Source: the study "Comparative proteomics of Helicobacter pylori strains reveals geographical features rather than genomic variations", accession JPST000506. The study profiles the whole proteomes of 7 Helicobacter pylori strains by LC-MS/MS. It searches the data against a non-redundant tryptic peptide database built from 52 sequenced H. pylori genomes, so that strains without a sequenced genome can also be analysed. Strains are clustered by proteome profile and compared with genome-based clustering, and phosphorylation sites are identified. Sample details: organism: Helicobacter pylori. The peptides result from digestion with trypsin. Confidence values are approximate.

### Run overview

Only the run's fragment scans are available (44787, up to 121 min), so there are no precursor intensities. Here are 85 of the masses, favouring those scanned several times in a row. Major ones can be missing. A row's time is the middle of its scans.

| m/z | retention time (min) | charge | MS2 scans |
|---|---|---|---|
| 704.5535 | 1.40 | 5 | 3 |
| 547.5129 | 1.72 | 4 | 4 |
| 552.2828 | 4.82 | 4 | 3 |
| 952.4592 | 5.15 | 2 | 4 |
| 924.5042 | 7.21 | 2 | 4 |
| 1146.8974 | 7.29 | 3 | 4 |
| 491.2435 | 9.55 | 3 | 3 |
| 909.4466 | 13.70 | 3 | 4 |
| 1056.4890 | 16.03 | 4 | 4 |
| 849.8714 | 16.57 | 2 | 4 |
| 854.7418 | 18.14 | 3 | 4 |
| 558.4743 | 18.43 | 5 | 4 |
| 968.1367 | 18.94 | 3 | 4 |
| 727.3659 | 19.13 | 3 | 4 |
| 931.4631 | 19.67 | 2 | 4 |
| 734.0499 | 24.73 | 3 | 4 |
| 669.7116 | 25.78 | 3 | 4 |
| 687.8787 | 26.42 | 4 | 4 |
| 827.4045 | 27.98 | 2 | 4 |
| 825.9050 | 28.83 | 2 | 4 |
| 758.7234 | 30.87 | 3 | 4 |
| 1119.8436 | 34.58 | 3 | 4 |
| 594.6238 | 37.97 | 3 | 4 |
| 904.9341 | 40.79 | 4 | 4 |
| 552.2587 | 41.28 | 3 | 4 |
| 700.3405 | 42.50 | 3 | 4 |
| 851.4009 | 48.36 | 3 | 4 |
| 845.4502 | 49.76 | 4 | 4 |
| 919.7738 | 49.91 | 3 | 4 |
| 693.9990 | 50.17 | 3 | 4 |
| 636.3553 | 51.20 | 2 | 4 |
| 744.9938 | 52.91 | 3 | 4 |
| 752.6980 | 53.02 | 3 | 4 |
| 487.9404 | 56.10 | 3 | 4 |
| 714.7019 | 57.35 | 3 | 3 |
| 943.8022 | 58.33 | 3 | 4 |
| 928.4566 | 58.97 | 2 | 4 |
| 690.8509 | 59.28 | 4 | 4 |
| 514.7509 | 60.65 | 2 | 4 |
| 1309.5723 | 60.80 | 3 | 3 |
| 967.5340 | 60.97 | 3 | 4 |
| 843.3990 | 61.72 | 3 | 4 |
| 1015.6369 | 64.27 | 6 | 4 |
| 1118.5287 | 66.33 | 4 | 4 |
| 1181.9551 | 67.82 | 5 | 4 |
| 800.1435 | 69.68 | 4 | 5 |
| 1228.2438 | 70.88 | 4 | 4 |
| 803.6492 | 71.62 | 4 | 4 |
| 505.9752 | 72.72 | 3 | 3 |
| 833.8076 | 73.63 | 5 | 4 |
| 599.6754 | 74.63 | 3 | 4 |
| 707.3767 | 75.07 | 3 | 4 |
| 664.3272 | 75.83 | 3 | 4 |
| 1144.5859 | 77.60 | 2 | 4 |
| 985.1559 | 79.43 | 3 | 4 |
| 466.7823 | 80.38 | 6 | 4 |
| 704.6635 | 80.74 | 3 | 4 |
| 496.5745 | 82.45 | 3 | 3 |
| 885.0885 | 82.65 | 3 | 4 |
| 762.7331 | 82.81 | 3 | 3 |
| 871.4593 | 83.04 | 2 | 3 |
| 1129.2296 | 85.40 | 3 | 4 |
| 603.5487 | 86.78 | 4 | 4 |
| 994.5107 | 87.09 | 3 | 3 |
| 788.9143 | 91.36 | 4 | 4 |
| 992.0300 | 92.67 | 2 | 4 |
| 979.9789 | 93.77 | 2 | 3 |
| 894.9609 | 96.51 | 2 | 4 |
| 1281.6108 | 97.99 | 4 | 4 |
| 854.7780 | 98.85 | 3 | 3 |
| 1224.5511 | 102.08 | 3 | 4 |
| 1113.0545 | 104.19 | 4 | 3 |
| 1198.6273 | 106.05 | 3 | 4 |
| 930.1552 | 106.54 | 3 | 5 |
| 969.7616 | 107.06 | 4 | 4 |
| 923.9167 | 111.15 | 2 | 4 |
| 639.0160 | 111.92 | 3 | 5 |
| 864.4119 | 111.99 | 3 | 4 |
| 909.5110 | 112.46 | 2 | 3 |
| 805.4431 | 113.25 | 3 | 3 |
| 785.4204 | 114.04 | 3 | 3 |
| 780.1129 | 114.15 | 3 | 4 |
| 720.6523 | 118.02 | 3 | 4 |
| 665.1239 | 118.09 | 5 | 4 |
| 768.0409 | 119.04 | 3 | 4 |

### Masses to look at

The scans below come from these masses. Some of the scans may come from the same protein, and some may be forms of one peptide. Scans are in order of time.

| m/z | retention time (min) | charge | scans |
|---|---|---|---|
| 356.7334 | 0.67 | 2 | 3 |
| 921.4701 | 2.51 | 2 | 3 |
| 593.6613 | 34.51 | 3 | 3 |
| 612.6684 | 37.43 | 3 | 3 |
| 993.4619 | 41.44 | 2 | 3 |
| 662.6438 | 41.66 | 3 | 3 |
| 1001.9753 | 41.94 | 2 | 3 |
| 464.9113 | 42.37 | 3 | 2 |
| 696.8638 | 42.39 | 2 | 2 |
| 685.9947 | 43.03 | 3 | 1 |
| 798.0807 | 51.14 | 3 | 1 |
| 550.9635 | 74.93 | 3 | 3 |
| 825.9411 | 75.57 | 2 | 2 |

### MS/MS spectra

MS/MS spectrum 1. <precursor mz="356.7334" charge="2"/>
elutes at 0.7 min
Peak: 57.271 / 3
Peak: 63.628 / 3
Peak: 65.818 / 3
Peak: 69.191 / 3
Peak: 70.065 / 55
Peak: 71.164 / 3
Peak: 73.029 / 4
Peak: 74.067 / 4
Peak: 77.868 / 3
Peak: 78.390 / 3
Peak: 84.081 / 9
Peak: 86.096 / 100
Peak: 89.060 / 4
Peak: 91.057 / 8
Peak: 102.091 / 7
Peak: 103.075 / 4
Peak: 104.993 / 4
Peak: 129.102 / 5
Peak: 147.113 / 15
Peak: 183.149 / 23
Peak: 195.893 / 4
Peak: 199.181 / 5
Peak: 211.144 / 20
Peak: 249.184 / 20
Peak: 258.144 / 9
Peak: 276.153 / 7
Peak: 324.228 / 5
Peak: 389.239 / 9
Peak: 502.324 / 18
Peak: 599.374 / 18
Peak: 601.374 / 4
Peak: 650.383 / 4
ID: IPIISIG
Probability: 45%
Not ruled out: IPLISIG 45%
Mass alone cannot separate the I and L versions.
Protein: Tetraacyldisaccharide 4'-kinase (lpxK, A0A496H746)
Explained peaks for the first candidate:
P immonium 70.07
L/I immonium 86.10
a2 183.15
b2 211.14
y3-H2O 258.14
y3 276.15
b3 324.23
y4 389.24
y5 502.32
y6 599.37

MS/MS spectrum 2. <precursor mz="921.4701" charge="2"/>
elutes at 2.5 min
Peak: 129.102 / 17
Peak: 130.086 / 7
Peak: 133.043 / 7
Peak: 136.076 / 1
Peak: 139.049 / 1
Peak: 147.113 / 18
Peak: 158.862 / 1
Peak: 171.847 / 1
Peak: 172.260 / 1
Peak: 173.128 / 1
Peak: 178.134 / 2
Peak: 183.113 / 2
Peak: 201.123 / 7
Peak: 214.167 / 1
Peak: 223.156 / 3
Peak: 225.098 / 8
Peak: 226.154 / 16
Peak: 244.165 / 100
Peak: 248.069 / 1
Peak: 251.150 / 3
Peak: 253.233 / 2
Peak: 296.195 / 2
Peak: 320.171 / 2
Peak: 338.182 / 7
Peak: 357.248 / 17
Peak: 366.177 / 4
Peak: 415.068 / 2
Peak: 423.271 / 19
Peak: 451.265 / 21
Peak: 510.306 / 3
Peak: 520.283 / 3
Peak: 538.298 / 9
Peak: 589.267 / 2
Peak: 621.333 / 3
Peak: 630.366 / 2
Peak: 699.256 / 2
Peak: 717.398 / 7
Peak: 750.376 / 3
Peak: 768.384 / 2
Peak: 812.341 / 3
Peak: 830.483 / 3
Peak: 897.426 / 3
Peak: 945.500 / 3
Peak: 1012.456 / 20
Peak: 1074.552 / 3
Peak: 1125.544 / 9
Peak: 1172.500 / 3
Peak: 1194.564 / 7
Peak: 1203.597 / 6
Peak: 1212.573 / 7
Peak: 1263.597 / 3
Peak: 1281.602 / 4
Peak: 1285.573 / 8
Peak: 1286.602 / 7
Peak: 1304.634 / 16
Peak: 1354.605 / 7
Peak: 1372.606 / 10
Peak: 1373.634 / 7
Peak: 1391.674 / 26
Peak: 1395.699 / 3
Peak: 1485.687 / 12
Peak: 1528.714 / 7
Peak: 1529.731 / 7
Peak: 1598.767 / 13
ID: ISIHSTEEDISC(cam)ILPK
Probability: 99%
Not ruled out: n/a
Protein: Beta sliding clamp (dnaN, A0A238GUR1)
Explained peaks:
y1-H2O 129.10
y1-NH3 130.09
C(cam) immonium 133.04
y1 147.11
a2 173.13
b2-H2O 183.11
b2 201.12
internal-IH-CO 223.16
internal-HS 225.10
y2-H2O 226.15
y2 244.17
internal-SC(cam) 248.07
internal-IH 251.15
b3-H2O 296.20
internal-SIH-H2O 320.17
internal-SIH 338.18
y3 357.25
a4 423.27
b4 451.27
a5 510.31
b5-H2O 520.28
b5 538.30
b6-H2O 621.33
y5 630.37
y6 717.40
b7-H2O 750.38
b7 768.38
y7 830.48
b8 897.43
y8 945.50
b9 1012.46
y9 1074.55
b10 1125.54
b11-H2O 1194.56
y10 1203.60
b11 1212.57
y11 1304.63
b12-H2O 1354.61
b12 1372.61
y12 1391.67
b13 1485.69
y13 1528.71
b14 1598.77

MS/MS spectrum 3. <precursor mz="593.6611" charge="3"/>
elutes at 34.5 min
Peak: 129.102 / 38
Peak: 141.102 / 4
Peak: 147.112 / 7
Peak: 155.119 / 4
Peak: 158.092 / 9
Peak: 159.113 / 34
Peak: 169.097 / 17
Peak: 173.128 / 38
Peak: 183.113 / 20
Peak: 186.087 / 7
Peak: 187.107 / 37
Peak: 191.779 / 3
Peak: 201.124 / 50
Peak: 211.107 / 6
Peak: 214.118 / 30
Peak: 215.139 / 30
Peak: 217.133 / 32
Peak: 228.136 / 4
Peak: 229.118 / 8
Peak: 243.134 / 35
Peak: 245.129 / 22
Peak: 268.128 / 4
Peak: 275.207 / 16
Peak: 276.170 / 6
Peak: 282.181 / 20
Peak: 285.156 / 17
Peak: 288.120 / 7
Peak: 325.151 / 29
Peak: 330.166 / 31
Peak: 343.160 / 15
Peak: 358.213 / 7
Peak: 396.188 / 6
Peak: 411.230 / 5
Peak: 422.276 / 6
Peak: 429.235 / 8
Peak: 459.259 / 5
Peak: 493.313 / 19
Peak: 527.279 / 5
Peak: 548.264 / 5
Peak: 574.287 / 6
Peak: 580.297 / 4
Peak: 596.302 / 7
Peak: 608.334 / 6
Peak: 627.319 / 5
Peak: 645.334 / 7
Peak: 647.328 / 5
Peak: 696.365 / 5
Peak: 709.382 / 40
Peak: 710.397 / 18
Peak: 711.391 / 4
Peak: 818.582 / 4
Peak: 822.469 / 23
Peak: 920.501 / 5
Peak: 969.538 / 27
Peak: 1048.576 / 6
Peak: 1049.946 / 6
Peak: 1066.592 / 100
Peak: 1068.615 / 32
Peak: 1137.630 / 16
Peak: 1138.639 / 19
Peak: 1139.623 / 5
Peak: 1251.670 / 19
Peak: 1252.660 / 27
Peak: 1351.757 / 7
ID: VSLEVNAPFLTDAFKK
Probability: 99%
Not ruled out: n/a
Protein: Beta sliding clamp (dnaN, A0A238GUR1)
Explained peaks:
y1-H2O 129.10
y1 147.11
a2 159.11
b2-H2O 169.10
b2 187.11
y2 275.21
b3-H2O 282.18
internal-VNA 285.16
internal-TDA 288.12
internal-EVN-H2O 325.15
internal-SLE 330.17
internal-EVN 343.16
internal-PFL 358.21
y3 422.28
b4 429.24
internal-PFLT 459.26
y4 493.31
internal-PFLTD 574.29
y5 608.33
y6 709.38
y7 822.47
y8 969.54
y9-H2O 1048.58
y9 1066.59
y10 1137.63
y10 isotope 1138.64
y11 1251.67

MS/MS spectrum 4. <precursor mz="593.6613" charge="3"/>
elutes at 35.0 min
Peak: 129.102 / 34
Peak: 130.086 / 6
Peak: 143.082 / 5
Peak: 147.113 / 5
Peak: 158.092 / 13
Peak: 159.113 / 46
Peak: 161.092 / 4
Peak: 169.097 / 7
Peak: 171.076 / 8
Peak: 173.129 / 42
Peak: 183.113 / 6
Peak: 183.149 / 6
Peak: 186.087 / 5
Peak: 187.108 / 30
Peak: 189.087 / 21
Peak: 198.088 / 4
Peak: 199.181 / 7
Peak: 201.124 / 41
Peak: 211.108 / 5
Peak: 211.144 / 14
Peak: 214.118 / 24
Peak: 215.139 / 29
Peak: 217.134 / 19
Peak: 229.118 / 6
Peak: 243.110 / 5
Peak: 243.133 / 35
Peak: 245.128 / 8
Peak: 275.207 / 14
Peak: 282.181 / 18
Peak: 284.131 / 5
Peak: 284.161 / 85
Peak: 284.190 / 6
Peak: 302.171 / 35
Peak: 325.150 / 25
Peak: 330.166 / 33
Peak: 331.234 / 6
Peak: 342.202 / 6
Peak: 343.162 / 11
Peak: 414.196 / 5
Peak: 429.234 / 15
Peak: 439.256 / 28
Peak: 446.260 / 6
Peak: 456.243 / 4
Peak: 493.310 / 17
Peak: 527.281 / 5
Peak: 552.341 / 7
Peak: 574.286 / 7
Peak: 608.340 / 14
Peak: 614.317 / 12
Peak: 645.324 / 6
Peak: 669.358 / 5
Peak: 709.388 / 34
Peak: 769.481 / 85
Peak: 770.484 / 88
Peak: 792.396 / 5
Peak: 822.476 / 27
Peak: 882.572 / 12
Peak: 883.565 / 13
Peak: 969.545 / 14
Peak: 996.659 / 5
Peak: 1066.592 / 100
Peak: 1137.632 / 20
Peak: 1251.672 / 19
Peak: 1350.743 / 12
The same precursor as scan 3. Recurring here: scan 3's y4, y5, y6, y7, y8, y9, y10 and y11.
ID: VSLEVNAPFLTDAFKK
Probability: 99%
Not ruled out: n/a
Protein: Beta sliding clamp (dnaN, A0A238GUR1)
Explained peaks:
y1-H2O 129.10
y1-NH3 130.09
y1 147.11
a2 159.11
b2-H2O 169.10
b2 187.11
y2 275.21
b3-H2O 282.18
internal-EVN-H2O 325.15
internal-SLE 330.17
internal-LEV 342.20
internal-EVN 343.16
internal-EVNA 414.20
b4 429.23
internal-LEVN 456.24
y4 493.31
internal-PFLTD 574.29
y5 608.34
internal-PFLTDA 645.32
y6 709.39
y7 822.48
y8 969.55
y9 1066.59
y10 1137.63
y11 1251.67
y12 1350.74
Likely interfering peptide: STIIPLIDLAK/2 at m/z 592.37, with b2 189.09, b3 302.17, y3 331.23, y4 446.26, y7 769.48, y8 882.57

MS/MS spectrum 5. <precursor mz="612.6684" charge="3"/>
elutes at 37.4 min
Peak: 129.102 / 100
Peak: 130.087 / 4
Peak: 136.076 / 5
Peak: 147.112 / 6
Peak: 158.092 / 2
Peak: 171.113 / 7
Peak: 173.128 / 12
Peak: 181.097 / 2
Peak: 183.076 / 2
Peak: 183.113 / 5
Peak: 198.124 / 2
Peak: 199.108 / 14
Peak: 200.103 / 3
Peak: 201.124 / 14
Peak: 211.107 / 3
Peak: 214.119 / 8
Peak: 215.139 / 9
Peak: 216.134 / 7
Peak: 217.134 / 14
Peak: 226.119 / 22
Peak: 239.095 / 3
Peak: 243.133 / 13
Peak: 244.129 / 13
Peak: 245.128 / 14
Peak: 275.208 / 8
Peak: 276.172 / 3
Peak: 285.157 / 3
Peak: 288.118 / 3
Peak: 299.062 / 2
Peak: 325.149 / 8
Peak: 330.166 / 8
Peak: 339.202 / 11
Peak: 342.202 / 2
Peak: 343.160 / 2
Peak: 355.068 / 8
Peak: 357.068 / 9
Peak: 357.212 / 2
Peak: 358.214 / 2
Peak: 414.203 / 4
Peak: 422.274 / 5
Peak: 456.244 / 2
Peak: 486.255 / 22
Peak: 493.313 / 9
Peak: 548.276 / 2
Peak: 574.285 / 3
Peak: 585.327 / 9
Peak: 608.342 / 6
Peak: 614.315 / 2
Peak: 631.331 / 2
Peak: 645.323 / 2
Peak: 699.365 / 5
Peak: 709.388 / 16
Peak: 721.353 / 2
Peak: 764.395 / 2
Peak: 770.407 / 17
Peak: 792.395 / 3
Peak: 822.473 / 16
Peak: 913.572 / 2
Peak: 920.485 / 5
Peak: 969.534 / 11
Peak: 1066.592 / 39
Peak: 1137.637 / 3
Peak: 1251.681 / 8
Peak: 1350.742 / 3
Relative to scan 4, this peptide measures about 57.02 Da heavier. The peaks in common include that scan's y5, y6, y7, y8, y9, y10, y11 and y12. Moved by the same mass: scan 4's b2 to 244.13, b4 to 486.26.
ID: (cam)-VSLEVNAPFLTDAFKK
Probability: 75%
Not ruled out: something unlisted 25%
Protein: Beta sliding clamp (dnaN, A0A238GUR1), if the peptide is right
Explained peaks:
a1 129.10
y1-NH3 130.09
y1 147.11
internal-SL-CO 173.13
internal-SL-H2O 183.11
internal-SL 201.12
internal-VN 214.12
internal-LT 215.14
a2 216.13
internal-PF-CO 217.13
b2-H2O 226.12
internal-LE 243.13
b2 244.13
internal-PF 245.13
y2 275.21
internal-FK 276.17
internal-VNA 285.16
internal-TDA 288.12
internal-EVN-H2O 325.15
internal-SLE 330.17
b3-H2O 339.20
internal-LEV 342.20
internal-EVN 343.16
b3 357.21
internal-PFL 358.21
y3 422.27
internal-LEVN 456.24
b4 486.26
y4 493.31
internal-PFLTD 574.29
b5 585.33
y5 608.34
internal-PFLTDA 645.32
b6 699.37
y6 709.39
b7 770.41
y7 822.47
y8 969.53
y9 1066.59
y10 1137.64
y11 1251.68
y12 1350.74

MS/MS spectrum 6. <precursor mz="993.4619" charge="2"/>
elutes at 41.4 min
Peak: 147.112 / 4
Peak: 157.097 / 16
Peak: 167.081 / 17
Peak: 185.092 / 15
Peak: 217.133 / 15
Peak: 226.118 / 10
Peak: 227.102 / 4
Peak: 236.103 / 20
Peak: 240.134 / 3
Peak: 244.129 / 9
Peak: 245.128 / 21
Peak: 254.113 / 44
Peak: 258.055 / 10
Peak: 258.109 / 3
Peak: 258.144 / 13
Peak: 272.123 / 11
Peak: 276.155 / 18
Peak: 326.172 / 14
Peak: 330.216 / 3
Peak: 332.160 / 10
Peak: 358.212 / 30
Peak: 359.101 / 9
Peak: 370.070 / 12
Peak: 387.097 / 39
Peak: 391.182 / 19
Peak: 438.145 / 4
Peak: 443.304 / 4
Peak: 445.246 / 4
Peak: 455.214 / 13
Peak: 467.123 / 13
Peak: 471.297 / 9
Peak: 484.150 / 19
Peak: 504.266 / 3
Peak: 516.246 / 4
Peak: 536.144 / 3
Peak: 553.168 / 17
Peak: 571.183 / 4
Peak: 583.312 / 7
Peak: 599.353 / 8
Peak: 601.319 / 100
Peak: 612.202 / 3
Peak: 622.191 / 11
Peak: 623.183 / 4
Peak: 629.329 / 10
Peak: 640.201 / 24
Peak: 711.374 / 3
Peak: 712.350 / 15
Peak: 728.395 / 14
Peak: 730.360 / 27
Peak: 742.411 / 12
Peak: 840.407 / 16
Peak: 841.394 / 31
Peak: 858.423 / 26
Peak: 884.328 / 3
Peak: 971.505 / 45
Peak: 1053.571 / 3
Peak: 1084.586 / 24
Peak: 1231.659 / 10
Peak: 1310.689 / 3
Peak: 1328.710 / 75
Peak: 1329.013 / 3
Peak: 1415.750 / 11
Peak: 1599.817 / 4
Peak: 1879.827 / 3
ID: C(cam)N(-nh3)EPSSPFLIQEPLDEK
Probability: 75%
Not ruled out: something unlisted 25%
Protein: Beta sliding clamp (dnaN, A0A238GUR1), if the peptide is right
Explained peaks:
y1 147.11
internal-PS-CO 157.10
internal-PS-H2O 167.08
internal-PS 185.09
internal-PF-CO 217.13
internal-EP 227.10
internal-PF 245.13
internal-PSS-H2O 254.11
b2 258.06
internal-QE 258.11
y2-H2O 258.14
internal-PSS 272.12
y2 276.16
internal-PLD 326.17
internal-SPF 332.16
internal-PFL 358.21
a3 359.10
b3-NH3 370.07
b3 387.10
y3 391.18
internal-SPFL 445.25
internal-EPLD 455.21
b4-NH3 467.12
internal-PFLI 471.30
b4 484.15
y4 504.27
internal-PSSPF 516.25
b5-H2O 553.17
b5 571.18
y5-H2O 583.31
internal-PFLIQ 599.35
y5 601.32
internal-PSSPFL 629.33
b6-H2O 640.20
y6-H2O 712.35
internal-PFLIQE 728.40
y6 730.36
y7-H2O 840.41
y7-NH3 841.39
y7 858.42
b8-H2O 884.33
y8 971.51
y9 1084.59
y10 1231.66
y11-H2O 1310.69
y11 1328.71
y12 1415.75
y14 1599.82

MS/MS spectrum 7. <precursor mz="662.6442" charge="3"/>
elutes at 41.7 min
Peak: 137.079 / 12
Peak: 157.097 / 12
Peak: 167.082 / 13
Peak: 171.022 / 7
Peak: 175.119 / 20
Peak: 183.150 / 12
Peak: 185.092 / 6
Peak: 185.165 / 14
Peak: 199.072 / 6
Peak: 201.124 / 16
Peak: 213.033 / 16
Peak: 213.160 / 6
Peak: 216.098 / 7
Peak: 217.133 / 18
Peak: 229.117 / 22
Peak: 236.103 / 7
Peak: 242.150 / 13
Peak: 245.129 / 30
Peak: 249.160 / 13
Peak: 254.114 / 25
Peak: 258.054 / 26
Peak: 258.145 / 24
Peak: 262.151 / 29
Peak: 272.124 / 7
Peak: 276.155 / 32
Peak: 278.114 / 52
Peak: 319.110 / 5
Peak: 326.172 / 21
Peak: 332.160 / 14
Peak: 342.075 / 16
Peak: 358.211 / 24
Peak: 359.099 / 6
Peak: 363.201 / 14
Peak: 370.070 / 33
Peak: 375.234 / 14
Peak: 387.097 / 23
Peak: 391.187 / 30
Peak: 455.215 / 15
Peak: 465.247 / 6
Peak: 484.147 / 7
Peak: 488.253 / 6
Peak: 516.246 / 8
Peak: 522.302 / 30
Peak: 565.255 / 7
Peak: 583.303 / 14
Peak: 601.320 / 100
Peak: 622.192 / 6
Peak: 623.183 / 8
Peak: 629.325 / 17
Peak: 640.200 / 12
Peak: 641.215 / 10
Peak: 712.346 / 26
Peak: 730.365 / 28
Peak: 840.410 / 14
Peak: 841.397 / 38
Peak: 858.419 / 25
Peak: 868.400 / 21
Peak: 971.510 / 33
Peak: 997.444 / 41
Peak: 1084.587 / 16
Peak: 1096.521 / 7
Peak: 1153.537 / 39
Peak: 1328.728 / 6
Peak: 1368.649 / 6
ID: C(cam)N(-nh3)EPSSPFLIQEPLDEK
Probability: 75%
Not ruled out: something unlisted 25%
Protein: Beta sliding clamp (dnaN, A0A238GUR1), if the peptide is right
Explained peaks:
internal-PS-CO 157.10
internal-PS-H2O 167.08
internal-PS 185.09
internal-LD-CO 201.12
internal-PF-CO 217.13
internal-LD 229.12
internal-IQ 242.15
internal-PF 245.13
internal-PSS-H2O 254.11
b2 258.05
y2-H2O 258.15
internal-PSS 272.12
y2 276.16
internal-PLD 326.17
internal-SPF 332.16
internal-PFL 358.21
a3 359.10
b3-NH3 370.07
b3 387.10
y3 391.19
internal-EPLD 455.22
b4 484.15
internal-PSSPF 516.25
y5-H2O 583.30
y5 601.32
internal-PSSPFL 629.33
b6-H2O 640.20
y6-H2O 712.35
y6 730.37
y7-H2O 840.41
y7-NH3 841.40
y7 858.42
y8 971.51
y9 1084.59
y11 1328.73

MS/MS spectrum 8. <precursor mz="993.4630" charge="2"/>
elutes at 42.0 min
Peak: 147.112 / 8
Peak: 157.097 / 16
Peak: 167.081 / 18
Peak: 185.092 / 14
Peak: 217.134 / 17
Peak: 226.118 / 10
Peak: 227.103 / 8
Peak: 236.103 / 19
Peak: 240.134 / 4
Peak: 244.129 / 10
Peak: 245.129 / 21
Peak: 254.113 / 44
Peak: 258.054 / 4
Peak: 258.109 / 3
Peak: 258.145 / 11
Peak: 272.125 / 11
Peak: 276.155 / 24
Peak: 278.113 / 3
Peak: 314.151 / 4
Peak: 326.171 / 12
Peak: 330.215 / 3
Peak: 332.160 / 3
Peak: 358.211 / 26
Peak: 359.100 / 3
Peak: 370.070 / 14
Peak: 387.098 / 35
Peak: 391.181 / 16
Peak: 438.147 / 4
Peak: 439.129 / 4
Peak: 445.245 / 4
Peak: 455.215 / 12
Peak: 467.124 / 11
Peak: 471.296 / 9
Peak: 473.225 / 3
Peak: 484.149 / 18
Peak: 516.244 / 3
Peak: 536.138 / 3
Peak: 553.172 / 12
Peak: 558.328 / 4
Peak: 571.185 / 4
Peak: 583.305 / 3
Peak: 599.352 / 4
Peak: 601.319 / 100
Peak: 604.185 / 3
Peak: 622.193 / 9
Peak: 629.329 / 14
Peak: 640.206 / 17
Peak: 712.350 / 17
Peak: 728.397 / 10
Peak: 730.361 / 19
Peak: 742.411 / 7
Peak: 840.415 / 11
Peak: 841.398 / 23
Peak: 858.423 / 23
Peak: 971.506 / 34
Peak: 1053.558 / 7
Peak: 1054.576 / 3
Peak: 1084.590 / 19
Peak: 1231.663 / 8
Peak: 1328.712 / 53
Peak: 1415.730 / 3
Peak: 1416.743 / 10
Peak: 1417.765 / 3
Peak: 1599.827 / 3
ID: C(cam)N(-nh3)EPSSPFLIQEPLDEK
Probability: 75%
Not ruled out: something unlisted 25%
Protein: Beta sliding clamp (dnaN, A0A238GUR1), if the peptide is right
Explained peaks:
y1 147.11
internal-PS-CO 157.10
internal-PS-H2O 167.08
internal-PS 185.09
internal-PF-CO 217.13
internal-EP 227.10
internal-PF 245.13
internal-PSS-H2O 254.11
b2 258.05
internal-QE 258.11
y2-H2O 258.15
internal-PSS 272.13
y2 276.16
internal-SPF-H2O 314.15
internal-PLD 326.17
internal-SPF 332.16
internal-PFL 358.21
a3 359.10
b3-NH3 370.07
b3 387.10
y3 391.18
internal-SPFL 445.25
internal-EPLD 455.22
b4-NH3 467.12
internal-PFLI 471.30
b4 484.15
internal-PSSPF 516.24
b5-H2O 553.17
b5 571.19
y5-H2O 583.31
internal-PFLIQ 599.35
y5 601.32
internal-PSSPFL 629.33
b6-H2O 640.21
y6-H2O 712.35
internal-PFLIQE 728.40
y6 730.36
y7-H2O 840.42
y7-NH3 841.40
y7 858.42
y8 971.51
y9 1084.59
y10 1231.66
y11 1328.71
y12 1415.73
y14 1599.83

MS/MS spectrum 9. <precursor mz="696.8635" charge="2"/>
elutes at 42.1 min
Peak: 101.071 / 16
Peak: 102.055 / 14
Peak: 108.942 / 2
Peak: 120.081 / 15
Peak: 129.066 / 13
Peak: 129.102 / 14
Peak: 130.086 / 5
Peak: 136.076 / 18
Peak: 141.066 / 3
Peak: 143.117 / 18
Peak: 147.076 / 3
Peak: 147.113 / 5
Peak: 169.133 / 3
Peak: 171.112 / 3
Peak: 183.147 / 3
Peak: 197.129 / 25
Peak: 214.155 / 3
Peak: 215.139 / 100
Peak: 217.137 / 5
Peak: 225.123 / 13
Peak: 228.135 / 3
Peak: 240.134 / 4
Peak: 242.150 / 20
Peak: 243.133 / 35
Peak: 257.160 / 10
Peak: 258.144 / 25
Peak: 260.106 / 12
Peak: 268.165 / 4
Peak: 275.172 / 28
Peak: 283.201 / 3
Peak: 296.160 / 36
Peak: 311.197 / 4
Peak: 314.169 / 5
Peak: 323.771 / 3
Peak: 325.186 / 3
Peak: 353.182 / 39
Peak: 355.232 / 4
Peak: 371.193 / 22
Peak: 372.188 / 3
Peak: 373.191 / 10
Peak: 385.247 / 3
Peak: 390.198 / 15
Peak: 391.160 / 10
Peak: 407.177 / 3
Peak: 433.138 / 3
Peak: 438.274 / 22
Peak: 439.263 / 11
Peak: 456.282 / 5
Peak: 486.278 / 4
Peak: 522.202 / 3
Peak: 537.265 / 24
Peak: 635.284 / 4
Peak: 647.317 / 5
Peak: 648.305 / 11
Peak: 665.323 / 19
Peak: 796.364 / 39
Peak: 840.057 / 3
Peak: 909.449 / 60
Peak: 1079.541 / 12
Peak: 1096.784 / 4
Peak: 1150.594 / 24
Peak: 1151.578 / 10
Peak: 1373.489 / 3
ID: ELAGILMQFDQK
Probability: 99%
Not ruled out: n/a
Protein: Beta sliding clamp (dnaN, A0A238GUR1)
Explained peaks:
Q immonium 101.07
a1 102.06
F immonium 120.08
internal-AG 129.07
y1-H2O 129.10
y1-NH3 130.09
internal-GI-CO 143.12
y1 147.11
internal-GI 171.11
a2 215.14
b2-H2O 225.12
internal-LAG 242.15
b2 243.13
y2-H2O 257.16
y2-NH3 258.14
internal-MQ 260.11
y2 275.17
b3-H2O 296.16
b3 314.17
b4-H2O 353.18
internal-LAGI 355.23
b4 371.19
y3-H2O 372.19
internal-LMQ 373.19
y3 390.20
internal-QFD 391.16
internal-MQF 407.18
internal-ILMQ 486.28
internal-MQFD 522.20
y4 537.27
y5-H2O 647.32
y5-NH3 648.31
y5 665.32
y6 796.36
y7 909.45
y9 1079.54
y10 1150.59

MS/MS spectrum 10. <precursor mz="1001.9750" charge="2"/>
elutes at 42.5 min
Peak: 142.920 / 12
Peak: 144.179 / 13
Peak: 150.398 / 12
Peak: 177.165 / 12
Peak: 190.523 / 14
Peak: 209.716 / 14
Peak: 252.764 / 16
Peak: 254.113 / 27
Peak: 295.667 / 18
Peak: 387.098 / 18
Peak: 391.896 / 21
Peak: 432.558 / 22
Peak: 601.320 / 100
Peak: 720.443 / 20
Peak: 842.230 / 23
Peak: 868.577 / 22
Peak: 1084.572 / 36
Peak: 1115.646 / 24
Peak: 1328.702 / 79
ID: C(cam)NEPSSPFLIQEPLDEK
Probability: 60%
Not ruled out: something unlisted 40%
Protein: Beta sliding clamp (dnaN, A0A238GUR1), if the peptide is right
Explained peaks:
b3-NH3 387.10
y5 601.32
y9 1084.57
y11 1328.70

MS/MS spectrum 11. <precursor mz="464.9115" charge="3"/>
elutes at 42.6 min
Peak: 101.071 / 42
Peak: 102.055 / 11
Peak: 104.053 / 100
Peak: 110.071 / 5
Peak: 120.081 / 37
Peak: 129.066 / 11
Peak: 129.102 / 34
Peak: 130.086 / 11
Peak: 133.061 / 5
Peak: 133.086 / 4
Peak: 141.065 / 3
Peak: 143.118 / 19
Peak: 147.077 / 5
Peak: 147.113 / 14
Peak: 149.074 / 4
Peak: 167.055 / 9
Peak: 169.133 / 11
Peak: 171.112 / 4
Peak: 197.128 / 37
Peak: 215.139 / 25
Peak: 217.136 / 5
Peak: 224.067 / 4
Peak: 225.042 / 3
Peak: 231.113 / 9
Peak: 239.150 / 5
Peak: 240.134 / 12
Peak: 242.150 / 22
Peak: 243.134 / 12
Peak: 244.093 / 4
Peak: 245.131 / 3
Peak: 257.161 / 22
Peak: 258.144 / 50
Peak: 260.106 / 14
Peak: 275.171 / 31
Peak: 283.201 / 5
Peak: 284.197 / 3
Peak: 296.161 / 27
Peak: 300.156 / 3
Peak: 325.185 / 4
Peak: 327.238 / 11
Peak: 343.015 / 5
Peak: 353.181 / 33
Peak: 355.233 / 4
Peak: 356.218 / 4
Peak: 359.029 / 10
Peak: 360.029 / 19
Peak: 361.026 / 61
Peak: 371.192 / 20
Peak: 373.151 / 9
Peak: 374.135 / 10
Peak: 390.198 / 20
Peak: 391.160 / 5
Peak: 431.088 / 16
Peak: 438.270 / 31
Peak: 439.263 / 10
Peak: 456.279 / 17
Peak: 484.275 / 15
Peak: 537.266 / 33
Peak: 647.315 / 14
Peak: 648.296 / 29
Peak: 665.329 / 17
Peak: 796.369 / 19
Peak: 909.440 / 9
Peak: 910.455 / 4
The same neutral mass as scan 9, in a different charge state and at about the same time. The peaks in common include scan 9's b2, b4, y1, y2, y3, y4, y5 and y6.
ID: ELAGILMQFDQK
Probability: 99%
Not ruled out: n/a
Protein: Beta sliding clamp (dnaN, A0A238GUR1)
Explained peaks:
Q immonium 101.07
a1 102.06
M immonium 104.05
F immonium 120.08
internal-AG 129.07
y1-H2O 129.10
y1-NH3 130.09
internal-GI-CO 143.12
y1 147.11
internal-GI 171.11
a2 215.14
internal-LM-CO 217.14
internal-LAG 242.15
b2 243.13
internal-DQ 244.09
internal-LM 245.13
y2-H2O 257.16
y2-NH3 258.14
internal-MQ 260.11
y2 275.17
internal-GIL 284.20
b3-H2O 296.16
b4-H2O 353.18
internal-LAGI 355.23
b4 371.19
y3 390.20
internal-QFD 391.16
a5 456.28
b5 484.28
y4 537.27
y5-H2O 647.32
y5-NH3 648.30
y5 665.33
y6 796.37

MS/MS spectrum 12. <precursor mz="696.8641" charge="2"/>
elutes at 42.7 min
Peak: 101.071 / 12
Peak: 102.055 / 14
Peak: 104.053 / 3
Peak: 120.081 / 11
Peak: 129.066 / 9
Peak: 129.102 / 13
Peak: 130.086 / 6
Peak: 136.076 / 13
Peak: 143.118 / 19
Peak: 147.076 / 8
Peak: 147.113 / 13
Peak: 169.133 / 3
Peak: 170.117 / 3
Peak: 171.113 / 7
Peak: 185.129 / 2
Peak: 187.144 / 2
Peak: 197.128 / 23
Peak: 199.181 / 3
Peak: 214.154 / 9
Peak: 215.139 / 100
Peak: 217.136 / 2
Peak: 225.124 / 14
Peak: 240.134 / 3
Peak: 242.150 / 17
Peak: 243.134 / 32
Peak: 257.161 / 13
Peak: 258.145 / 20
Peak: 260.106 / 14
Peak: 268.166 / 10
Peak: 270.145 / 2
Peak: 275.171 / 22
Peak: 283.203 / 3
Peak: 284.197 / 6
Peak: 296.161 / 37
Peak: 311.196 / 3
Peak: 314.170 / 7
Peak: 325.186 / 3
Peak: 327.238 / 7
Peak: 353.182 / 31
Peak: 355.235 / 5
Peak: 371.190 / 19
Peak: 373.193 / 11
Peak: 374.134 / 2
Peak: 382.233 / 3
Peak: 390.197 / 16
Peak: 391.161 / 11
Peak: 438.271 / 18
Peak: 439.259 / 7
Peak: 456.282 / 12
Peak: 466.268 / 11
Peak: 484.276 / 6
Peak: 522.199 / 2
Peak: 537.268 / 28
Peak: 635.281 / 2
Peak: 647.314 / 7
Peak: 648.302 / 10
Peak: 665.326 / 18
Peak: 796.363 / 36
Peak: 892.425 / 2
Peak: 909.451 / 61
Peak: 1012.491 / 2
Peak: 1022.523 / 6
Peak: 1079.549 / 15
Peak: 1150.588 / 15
The same neutral mass as scan 11, at another charge and at about the same time. Recurring here: scan 11's b4, b5, y1, y2, y3, y4, y5 and y6.
ID: ELAGILMQFDQK
Probability: 99%
Not ruled out: n/a
Protein: Beta sliding clamp (dnaN, A0A238GUR1)
Explained peaks:
Q immonium 101.07
a1 102.06
M immonium 104.05
F immonium 120.08
internal-AG 129.07
y1-H2O 129.10
y1-NH3 130.09
internal-GI-CO 143.12
y1 147.11
internal-GI 171.11
internal-LA 185.13
a2 215.14
b2-H2O 225.12
internal-LAG 242.15
b2 243.13
y2-H2O 257.16
y2-NH3 258.15
internal-MQ 260.11
y2 275.17
internal-GIL 284.20
b3-H2O 296.16
b3 314.17
b4-H2O 353.18
internal-LAGI 355.24
b4 371.19
internal-LMQ 373.19
y3 390.20
internal-QFD 391.16
a5 456.28
b5-H2O 466.27
b5 484.28
internal-MQFD 522.20
y4 537.27
y5-H2O 647.31
y5-NH3 648.30
y5 665.33
y6 796.36
y7-NH3 892.43
y7 909.45
y8 1022.52
y9 1079.55
y10 1150.59

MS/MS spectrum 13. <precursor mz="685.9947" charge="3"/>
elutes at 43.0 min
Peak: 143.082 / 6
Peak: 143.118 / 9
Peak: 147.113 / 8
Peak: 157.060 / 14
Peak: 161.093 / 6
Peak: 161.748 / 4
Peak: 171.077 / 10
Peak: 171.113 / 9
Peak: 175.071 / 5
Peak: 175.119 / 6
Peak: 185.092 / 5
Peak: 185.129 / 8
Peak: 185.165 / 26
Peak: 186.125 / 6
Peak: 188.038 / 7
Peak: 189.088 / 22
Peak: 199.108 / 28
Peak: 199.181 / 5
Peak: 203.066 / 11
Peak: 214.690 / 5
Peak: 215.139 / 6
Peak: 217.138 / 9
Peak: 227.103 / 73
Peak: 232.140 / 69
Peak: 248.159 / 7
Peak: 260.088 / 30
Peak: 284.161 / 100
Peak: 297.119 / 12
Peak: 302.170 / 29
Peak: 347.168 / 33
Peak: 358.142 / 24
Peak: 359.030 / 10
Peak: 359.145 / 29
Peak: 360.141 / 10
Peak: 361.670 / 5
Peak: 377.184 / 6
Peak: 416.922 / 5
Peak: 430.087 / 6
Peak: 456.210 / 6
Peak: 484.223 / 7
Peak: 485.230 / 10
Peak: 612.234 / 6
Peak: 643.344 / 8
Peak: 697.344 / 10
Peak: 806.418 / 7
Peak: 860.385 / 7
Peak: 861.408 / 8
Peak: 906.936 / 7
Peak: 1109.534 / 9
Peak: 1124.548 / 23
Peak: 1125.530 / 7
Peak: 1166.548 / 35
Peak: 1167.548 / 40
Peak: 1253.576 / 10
ID: SDGM(ox)LAVIENETHTFFTK
Probability: 90%
Not ruled out: n/a
Protein: a variant or close relative of Beta sliding clamp (dnaN, A0A238GUR1)
Explained peaks:
y1 147.11
a2 175.07
b2 203.07
y2 248.16
b3 260.09
b5-CH4SO 456.21
y5 643.34
y10 1253.58

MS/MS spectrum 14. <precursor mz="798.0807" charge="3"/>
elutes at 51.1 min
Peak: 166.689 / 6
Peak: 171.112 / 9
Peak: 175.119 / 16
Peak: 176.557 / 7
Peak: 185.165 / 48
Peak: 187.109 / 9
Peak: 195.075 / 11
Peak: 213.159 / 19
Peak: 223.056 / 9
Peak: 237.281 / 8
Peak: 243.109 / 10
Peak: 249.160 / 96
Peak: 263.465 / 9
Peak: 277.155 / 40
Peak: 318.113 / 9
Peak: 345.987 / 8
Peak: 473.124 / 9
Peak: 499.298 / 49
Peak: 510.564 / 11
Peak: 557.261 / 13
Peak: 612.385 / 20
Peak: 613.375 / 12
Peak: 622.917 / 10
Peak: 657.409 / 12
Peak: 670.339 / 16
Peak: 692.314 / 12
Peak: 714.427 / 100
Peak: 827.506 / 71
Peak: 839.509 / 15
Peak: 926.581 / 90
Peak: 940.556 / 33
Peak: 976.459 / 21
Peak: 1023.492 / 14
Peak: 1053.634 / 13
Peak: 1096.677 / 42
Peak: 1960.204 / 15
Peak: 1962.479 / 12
ID: not identified

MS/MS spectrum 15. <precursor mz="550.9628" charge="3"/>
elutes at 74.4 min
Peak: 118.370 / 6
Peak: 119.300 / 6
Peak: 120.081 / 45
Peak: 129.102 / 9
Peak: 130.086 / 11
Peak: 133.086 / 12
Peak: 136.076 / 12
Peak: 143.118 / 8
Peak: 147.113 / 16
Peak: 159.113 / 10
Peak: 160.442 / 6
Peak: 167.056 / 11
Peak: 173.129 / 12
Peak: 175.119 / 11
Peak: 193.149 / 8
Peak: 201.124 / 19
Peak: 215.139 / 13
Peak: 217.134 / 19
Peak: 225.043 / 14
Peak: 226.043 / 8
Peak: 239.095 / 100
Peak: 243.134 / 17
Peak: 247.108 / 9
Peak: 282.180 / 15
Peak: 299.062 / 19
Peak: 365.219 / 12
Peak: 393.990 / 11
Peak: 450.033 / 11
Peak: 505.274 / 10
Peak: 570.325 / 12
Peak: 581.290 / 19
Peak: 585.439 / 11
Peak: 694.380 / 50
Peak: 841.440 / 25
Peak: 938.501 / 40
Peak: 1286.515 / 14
Against scan 3, this peptide measures about 128.09 Da lighter. The peaks in common include that scan's y1. Moved by the same mass: that scan's y4 to 365.22 (y3 here), y6 to 581.29 (y5 here), y7 to 694.38 (y6 here), y8 to 841.44 (y7 here), y9 to 938.50 (y8 here).
ID: VSLEVNAPFLTDAFK
Probability: 99%
Not ruled out: n/a
Protein: Beta sliding clamp (dnaN, A0A238GUR1)
Explained peaks:
F immonium 120.08
y1-H2O 129.10
y1-NH3 130.09
y1 147.11
a2 159.11
internal-SL-CO 173.13
internal-SL 201.12
internal-LT 215.14
internal-LE 243.13
b3-H2O 282.18
y3 365.22
y9^2 505.27
y5 581.29
y6 694.38
y7 841.44
y8 938.50

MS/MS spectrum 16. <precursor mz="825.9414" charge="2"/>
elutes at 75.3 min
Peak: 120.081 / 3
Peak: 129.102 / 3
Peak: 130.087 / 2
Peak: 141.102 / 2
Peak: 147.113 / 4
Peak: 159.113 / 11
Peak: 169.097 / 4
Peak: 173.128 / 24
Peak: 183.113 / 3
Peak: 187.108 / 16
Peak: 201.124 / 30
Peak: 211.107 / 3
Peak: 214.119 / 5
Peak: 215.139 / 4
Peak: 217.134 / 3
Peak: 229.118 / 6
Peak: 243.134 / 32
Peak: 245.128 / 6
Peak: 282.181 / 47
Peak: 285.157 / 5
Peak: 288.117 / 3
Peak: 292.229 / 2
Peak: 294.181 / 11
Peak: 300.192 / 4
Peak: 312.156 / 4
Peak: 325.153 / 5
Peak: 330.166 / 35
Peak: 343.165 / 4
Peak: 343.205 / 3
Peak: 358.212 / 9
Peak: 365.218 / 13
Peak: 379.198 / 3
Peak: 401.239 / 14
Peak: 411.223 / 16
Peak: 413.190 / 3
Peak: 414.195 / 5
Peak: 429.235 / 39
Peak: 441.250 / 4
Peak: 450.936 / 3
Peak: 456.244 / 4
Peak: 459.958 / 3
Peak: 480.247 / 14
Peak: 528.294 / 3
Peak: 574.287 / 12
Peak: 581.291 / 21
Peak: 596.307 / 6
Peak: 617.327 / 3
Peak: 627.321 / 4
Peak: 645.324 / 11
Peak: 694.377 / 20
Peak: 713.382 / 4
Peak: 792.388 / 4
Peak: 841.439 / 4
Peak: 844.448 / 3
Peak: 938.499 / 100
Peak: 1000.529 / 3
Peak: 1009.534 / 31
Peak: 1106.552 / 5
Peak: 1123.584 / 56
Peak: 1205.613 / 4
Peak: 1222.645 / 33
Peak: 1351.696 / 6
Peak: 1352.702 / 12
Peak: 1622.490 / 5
Same neutral mass as scan 15, at another charge. The peaks in common include scan 15's y1, y3, y5, y6, y7 and y8.
ID: VSLEVNAPFLTDAFK
Probability: 99%
Not ruled out: n/a
Protein: Beta sliding clamp (dnaN, A0A238GUR1)
Explained peaks:
F immonium 120.08
y1-H2O 129.10
y1-NH3 130.09
y1 147.11
a2 159.11
b2-H2O 169.10
internal-SL-CO 173.13
internal-SL-H2O 183.11
b2 187.11
internal-SL 201.12
internal-EV-H2O 211.11
internal-VN 214.12
internal-LT 215.14
internal-PF-CO 217.13
internal-EV 229.12
internal-LE 243.13
internal-PF 245.13
b3-H2O 282.18
internal-VNA 285.16
internal-TDA 288.12
y2 294.18
b3 300.19
internal-SLE-H2O 312.16
internal-SLE 330.17
internal-PFL 358.21
y3 365.22
a4 401.24
b4-H2O 411.22
internal-EVNA 414.20
b4 429.24
internal-LEVN 456.24
y4 480.25
internal-PFLTD 574.29
y5 581.29
internal-PFLTDA 645.32
y6 694.38
b7 713.38
y7 841.44
y8 938.50
y9 1009.53
y10-NH3 1106.55
y10 1123.58
y11-NH3 1205.61
y11 1222.65
y12 1351.70

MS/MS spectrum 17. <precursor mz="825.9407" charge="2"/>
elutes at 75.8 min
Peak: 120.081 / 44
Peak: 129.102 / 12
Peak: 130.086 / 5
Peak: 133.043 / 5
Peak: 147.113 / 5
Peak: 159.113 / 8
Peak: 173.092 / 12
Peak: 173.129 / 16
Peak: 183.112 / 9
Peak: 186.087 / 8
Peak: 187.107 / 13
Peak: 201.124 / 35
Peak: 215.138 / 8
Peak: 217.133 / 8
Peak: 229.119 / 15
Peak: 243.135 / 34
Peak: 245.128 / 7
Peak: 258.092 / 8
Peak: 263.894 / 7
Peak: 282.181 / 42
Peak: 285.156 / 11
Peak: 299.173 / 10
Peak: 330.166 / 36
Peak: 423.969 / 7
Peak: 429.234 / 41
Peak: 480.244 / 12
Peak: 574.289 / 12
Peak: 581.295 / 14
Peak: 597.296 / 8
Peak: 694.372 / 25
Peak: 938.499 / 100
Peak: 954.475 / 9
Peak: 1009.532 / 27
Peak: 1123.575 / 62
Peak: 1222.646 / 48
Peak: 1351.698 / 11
The same neutral mass as scan 15, in a different charge state. The peaks in common include scan 15's y1, y5, y6 and y8.
ID: VSLEVNAPFLTDAFK
Probability: 99%
Not ruled out: n/a
Protein: Beta sliding clamp (dnaN, A0A238GUR1)
Explained peaks:
F immonium 120.08
y1-H2O 129.10
y1-NH3 130.09
y1 147.11
a2 159.11
internal-SL-CO 173.13
internal-SL-H2O 183.11
internal-NA 186.09
b2 187.11
internal-SL 201.12
internal-LT 215.14
internal-PF-CO 217.13
internal-EV 229.12
internal-LE 243.14
internal-PF 245.13
b3-H2O 282.18
internal-VNA 285.16
internal-SLE 330.17
b4 429.23
y4 480.24
internal-PFLTD 574.29
y5 581.30
y6 694.37
y8 938.50
y9 1009.53
y10 1123.58
y11 1222.65
y12 1351.70

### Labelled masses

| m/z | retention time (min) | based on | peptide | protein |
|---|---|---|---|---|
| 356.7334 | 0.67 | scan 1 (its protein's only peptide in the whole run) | IPIISIG (I or L uncertain) | lpxK (rests on one peptide) |
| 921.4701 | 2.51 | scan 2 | ISIHSTEEDISC(cam)ILPK | dnaN |
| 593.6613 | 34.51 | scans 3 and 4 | VSLEVNAPFLTDAFKK | dnaN |
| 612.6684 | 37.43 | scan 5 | (cam)-VSLEVNAPFLTDAFKK (uncertain) | dnaN, if the peptide is right |
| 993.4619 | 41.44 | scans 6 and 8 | C(cam)N(-nh3)EPSSPFLIQEPLDEK (uncertain) | dnaN, if the peptide is right |
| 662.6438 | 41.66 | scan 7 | C(cam)N(-nh3)EPSSPFLIQEPLDEK (uncertain) | dnaN, if the peptide is right |
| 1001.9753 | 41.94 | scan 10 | C(cam)NEPSSPFLIQEPLDEK (uncertain) | dnaN, if the peptide is right |
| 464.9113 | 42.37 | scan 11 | ELAGILMQFDQK | dnaN |
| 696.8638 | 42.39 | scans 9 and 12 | ELAGILMQFDQK | dnaN |
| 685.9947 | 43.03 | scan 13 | SDGM(ox)LAVIENETHTFFTK | a variant or close relative of dnaN |
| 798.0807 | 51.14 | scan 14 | unknown | - |
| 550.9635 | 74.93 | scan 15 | VSLEVNAPFLTDAFK | dnaN |
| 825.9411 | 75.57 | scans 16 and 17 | VSLEVNAPFLTDAFK | dnaN |

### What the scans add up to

- Scans 2, 3, 4, 9, 11, 12, 13, 15, 16 and 17: 5 peptides of Beta sliding clamp (dnaN, A0A238GUR1) or of its close relatives. Scans 5, 6, 7, 8 and 10 may belong here too.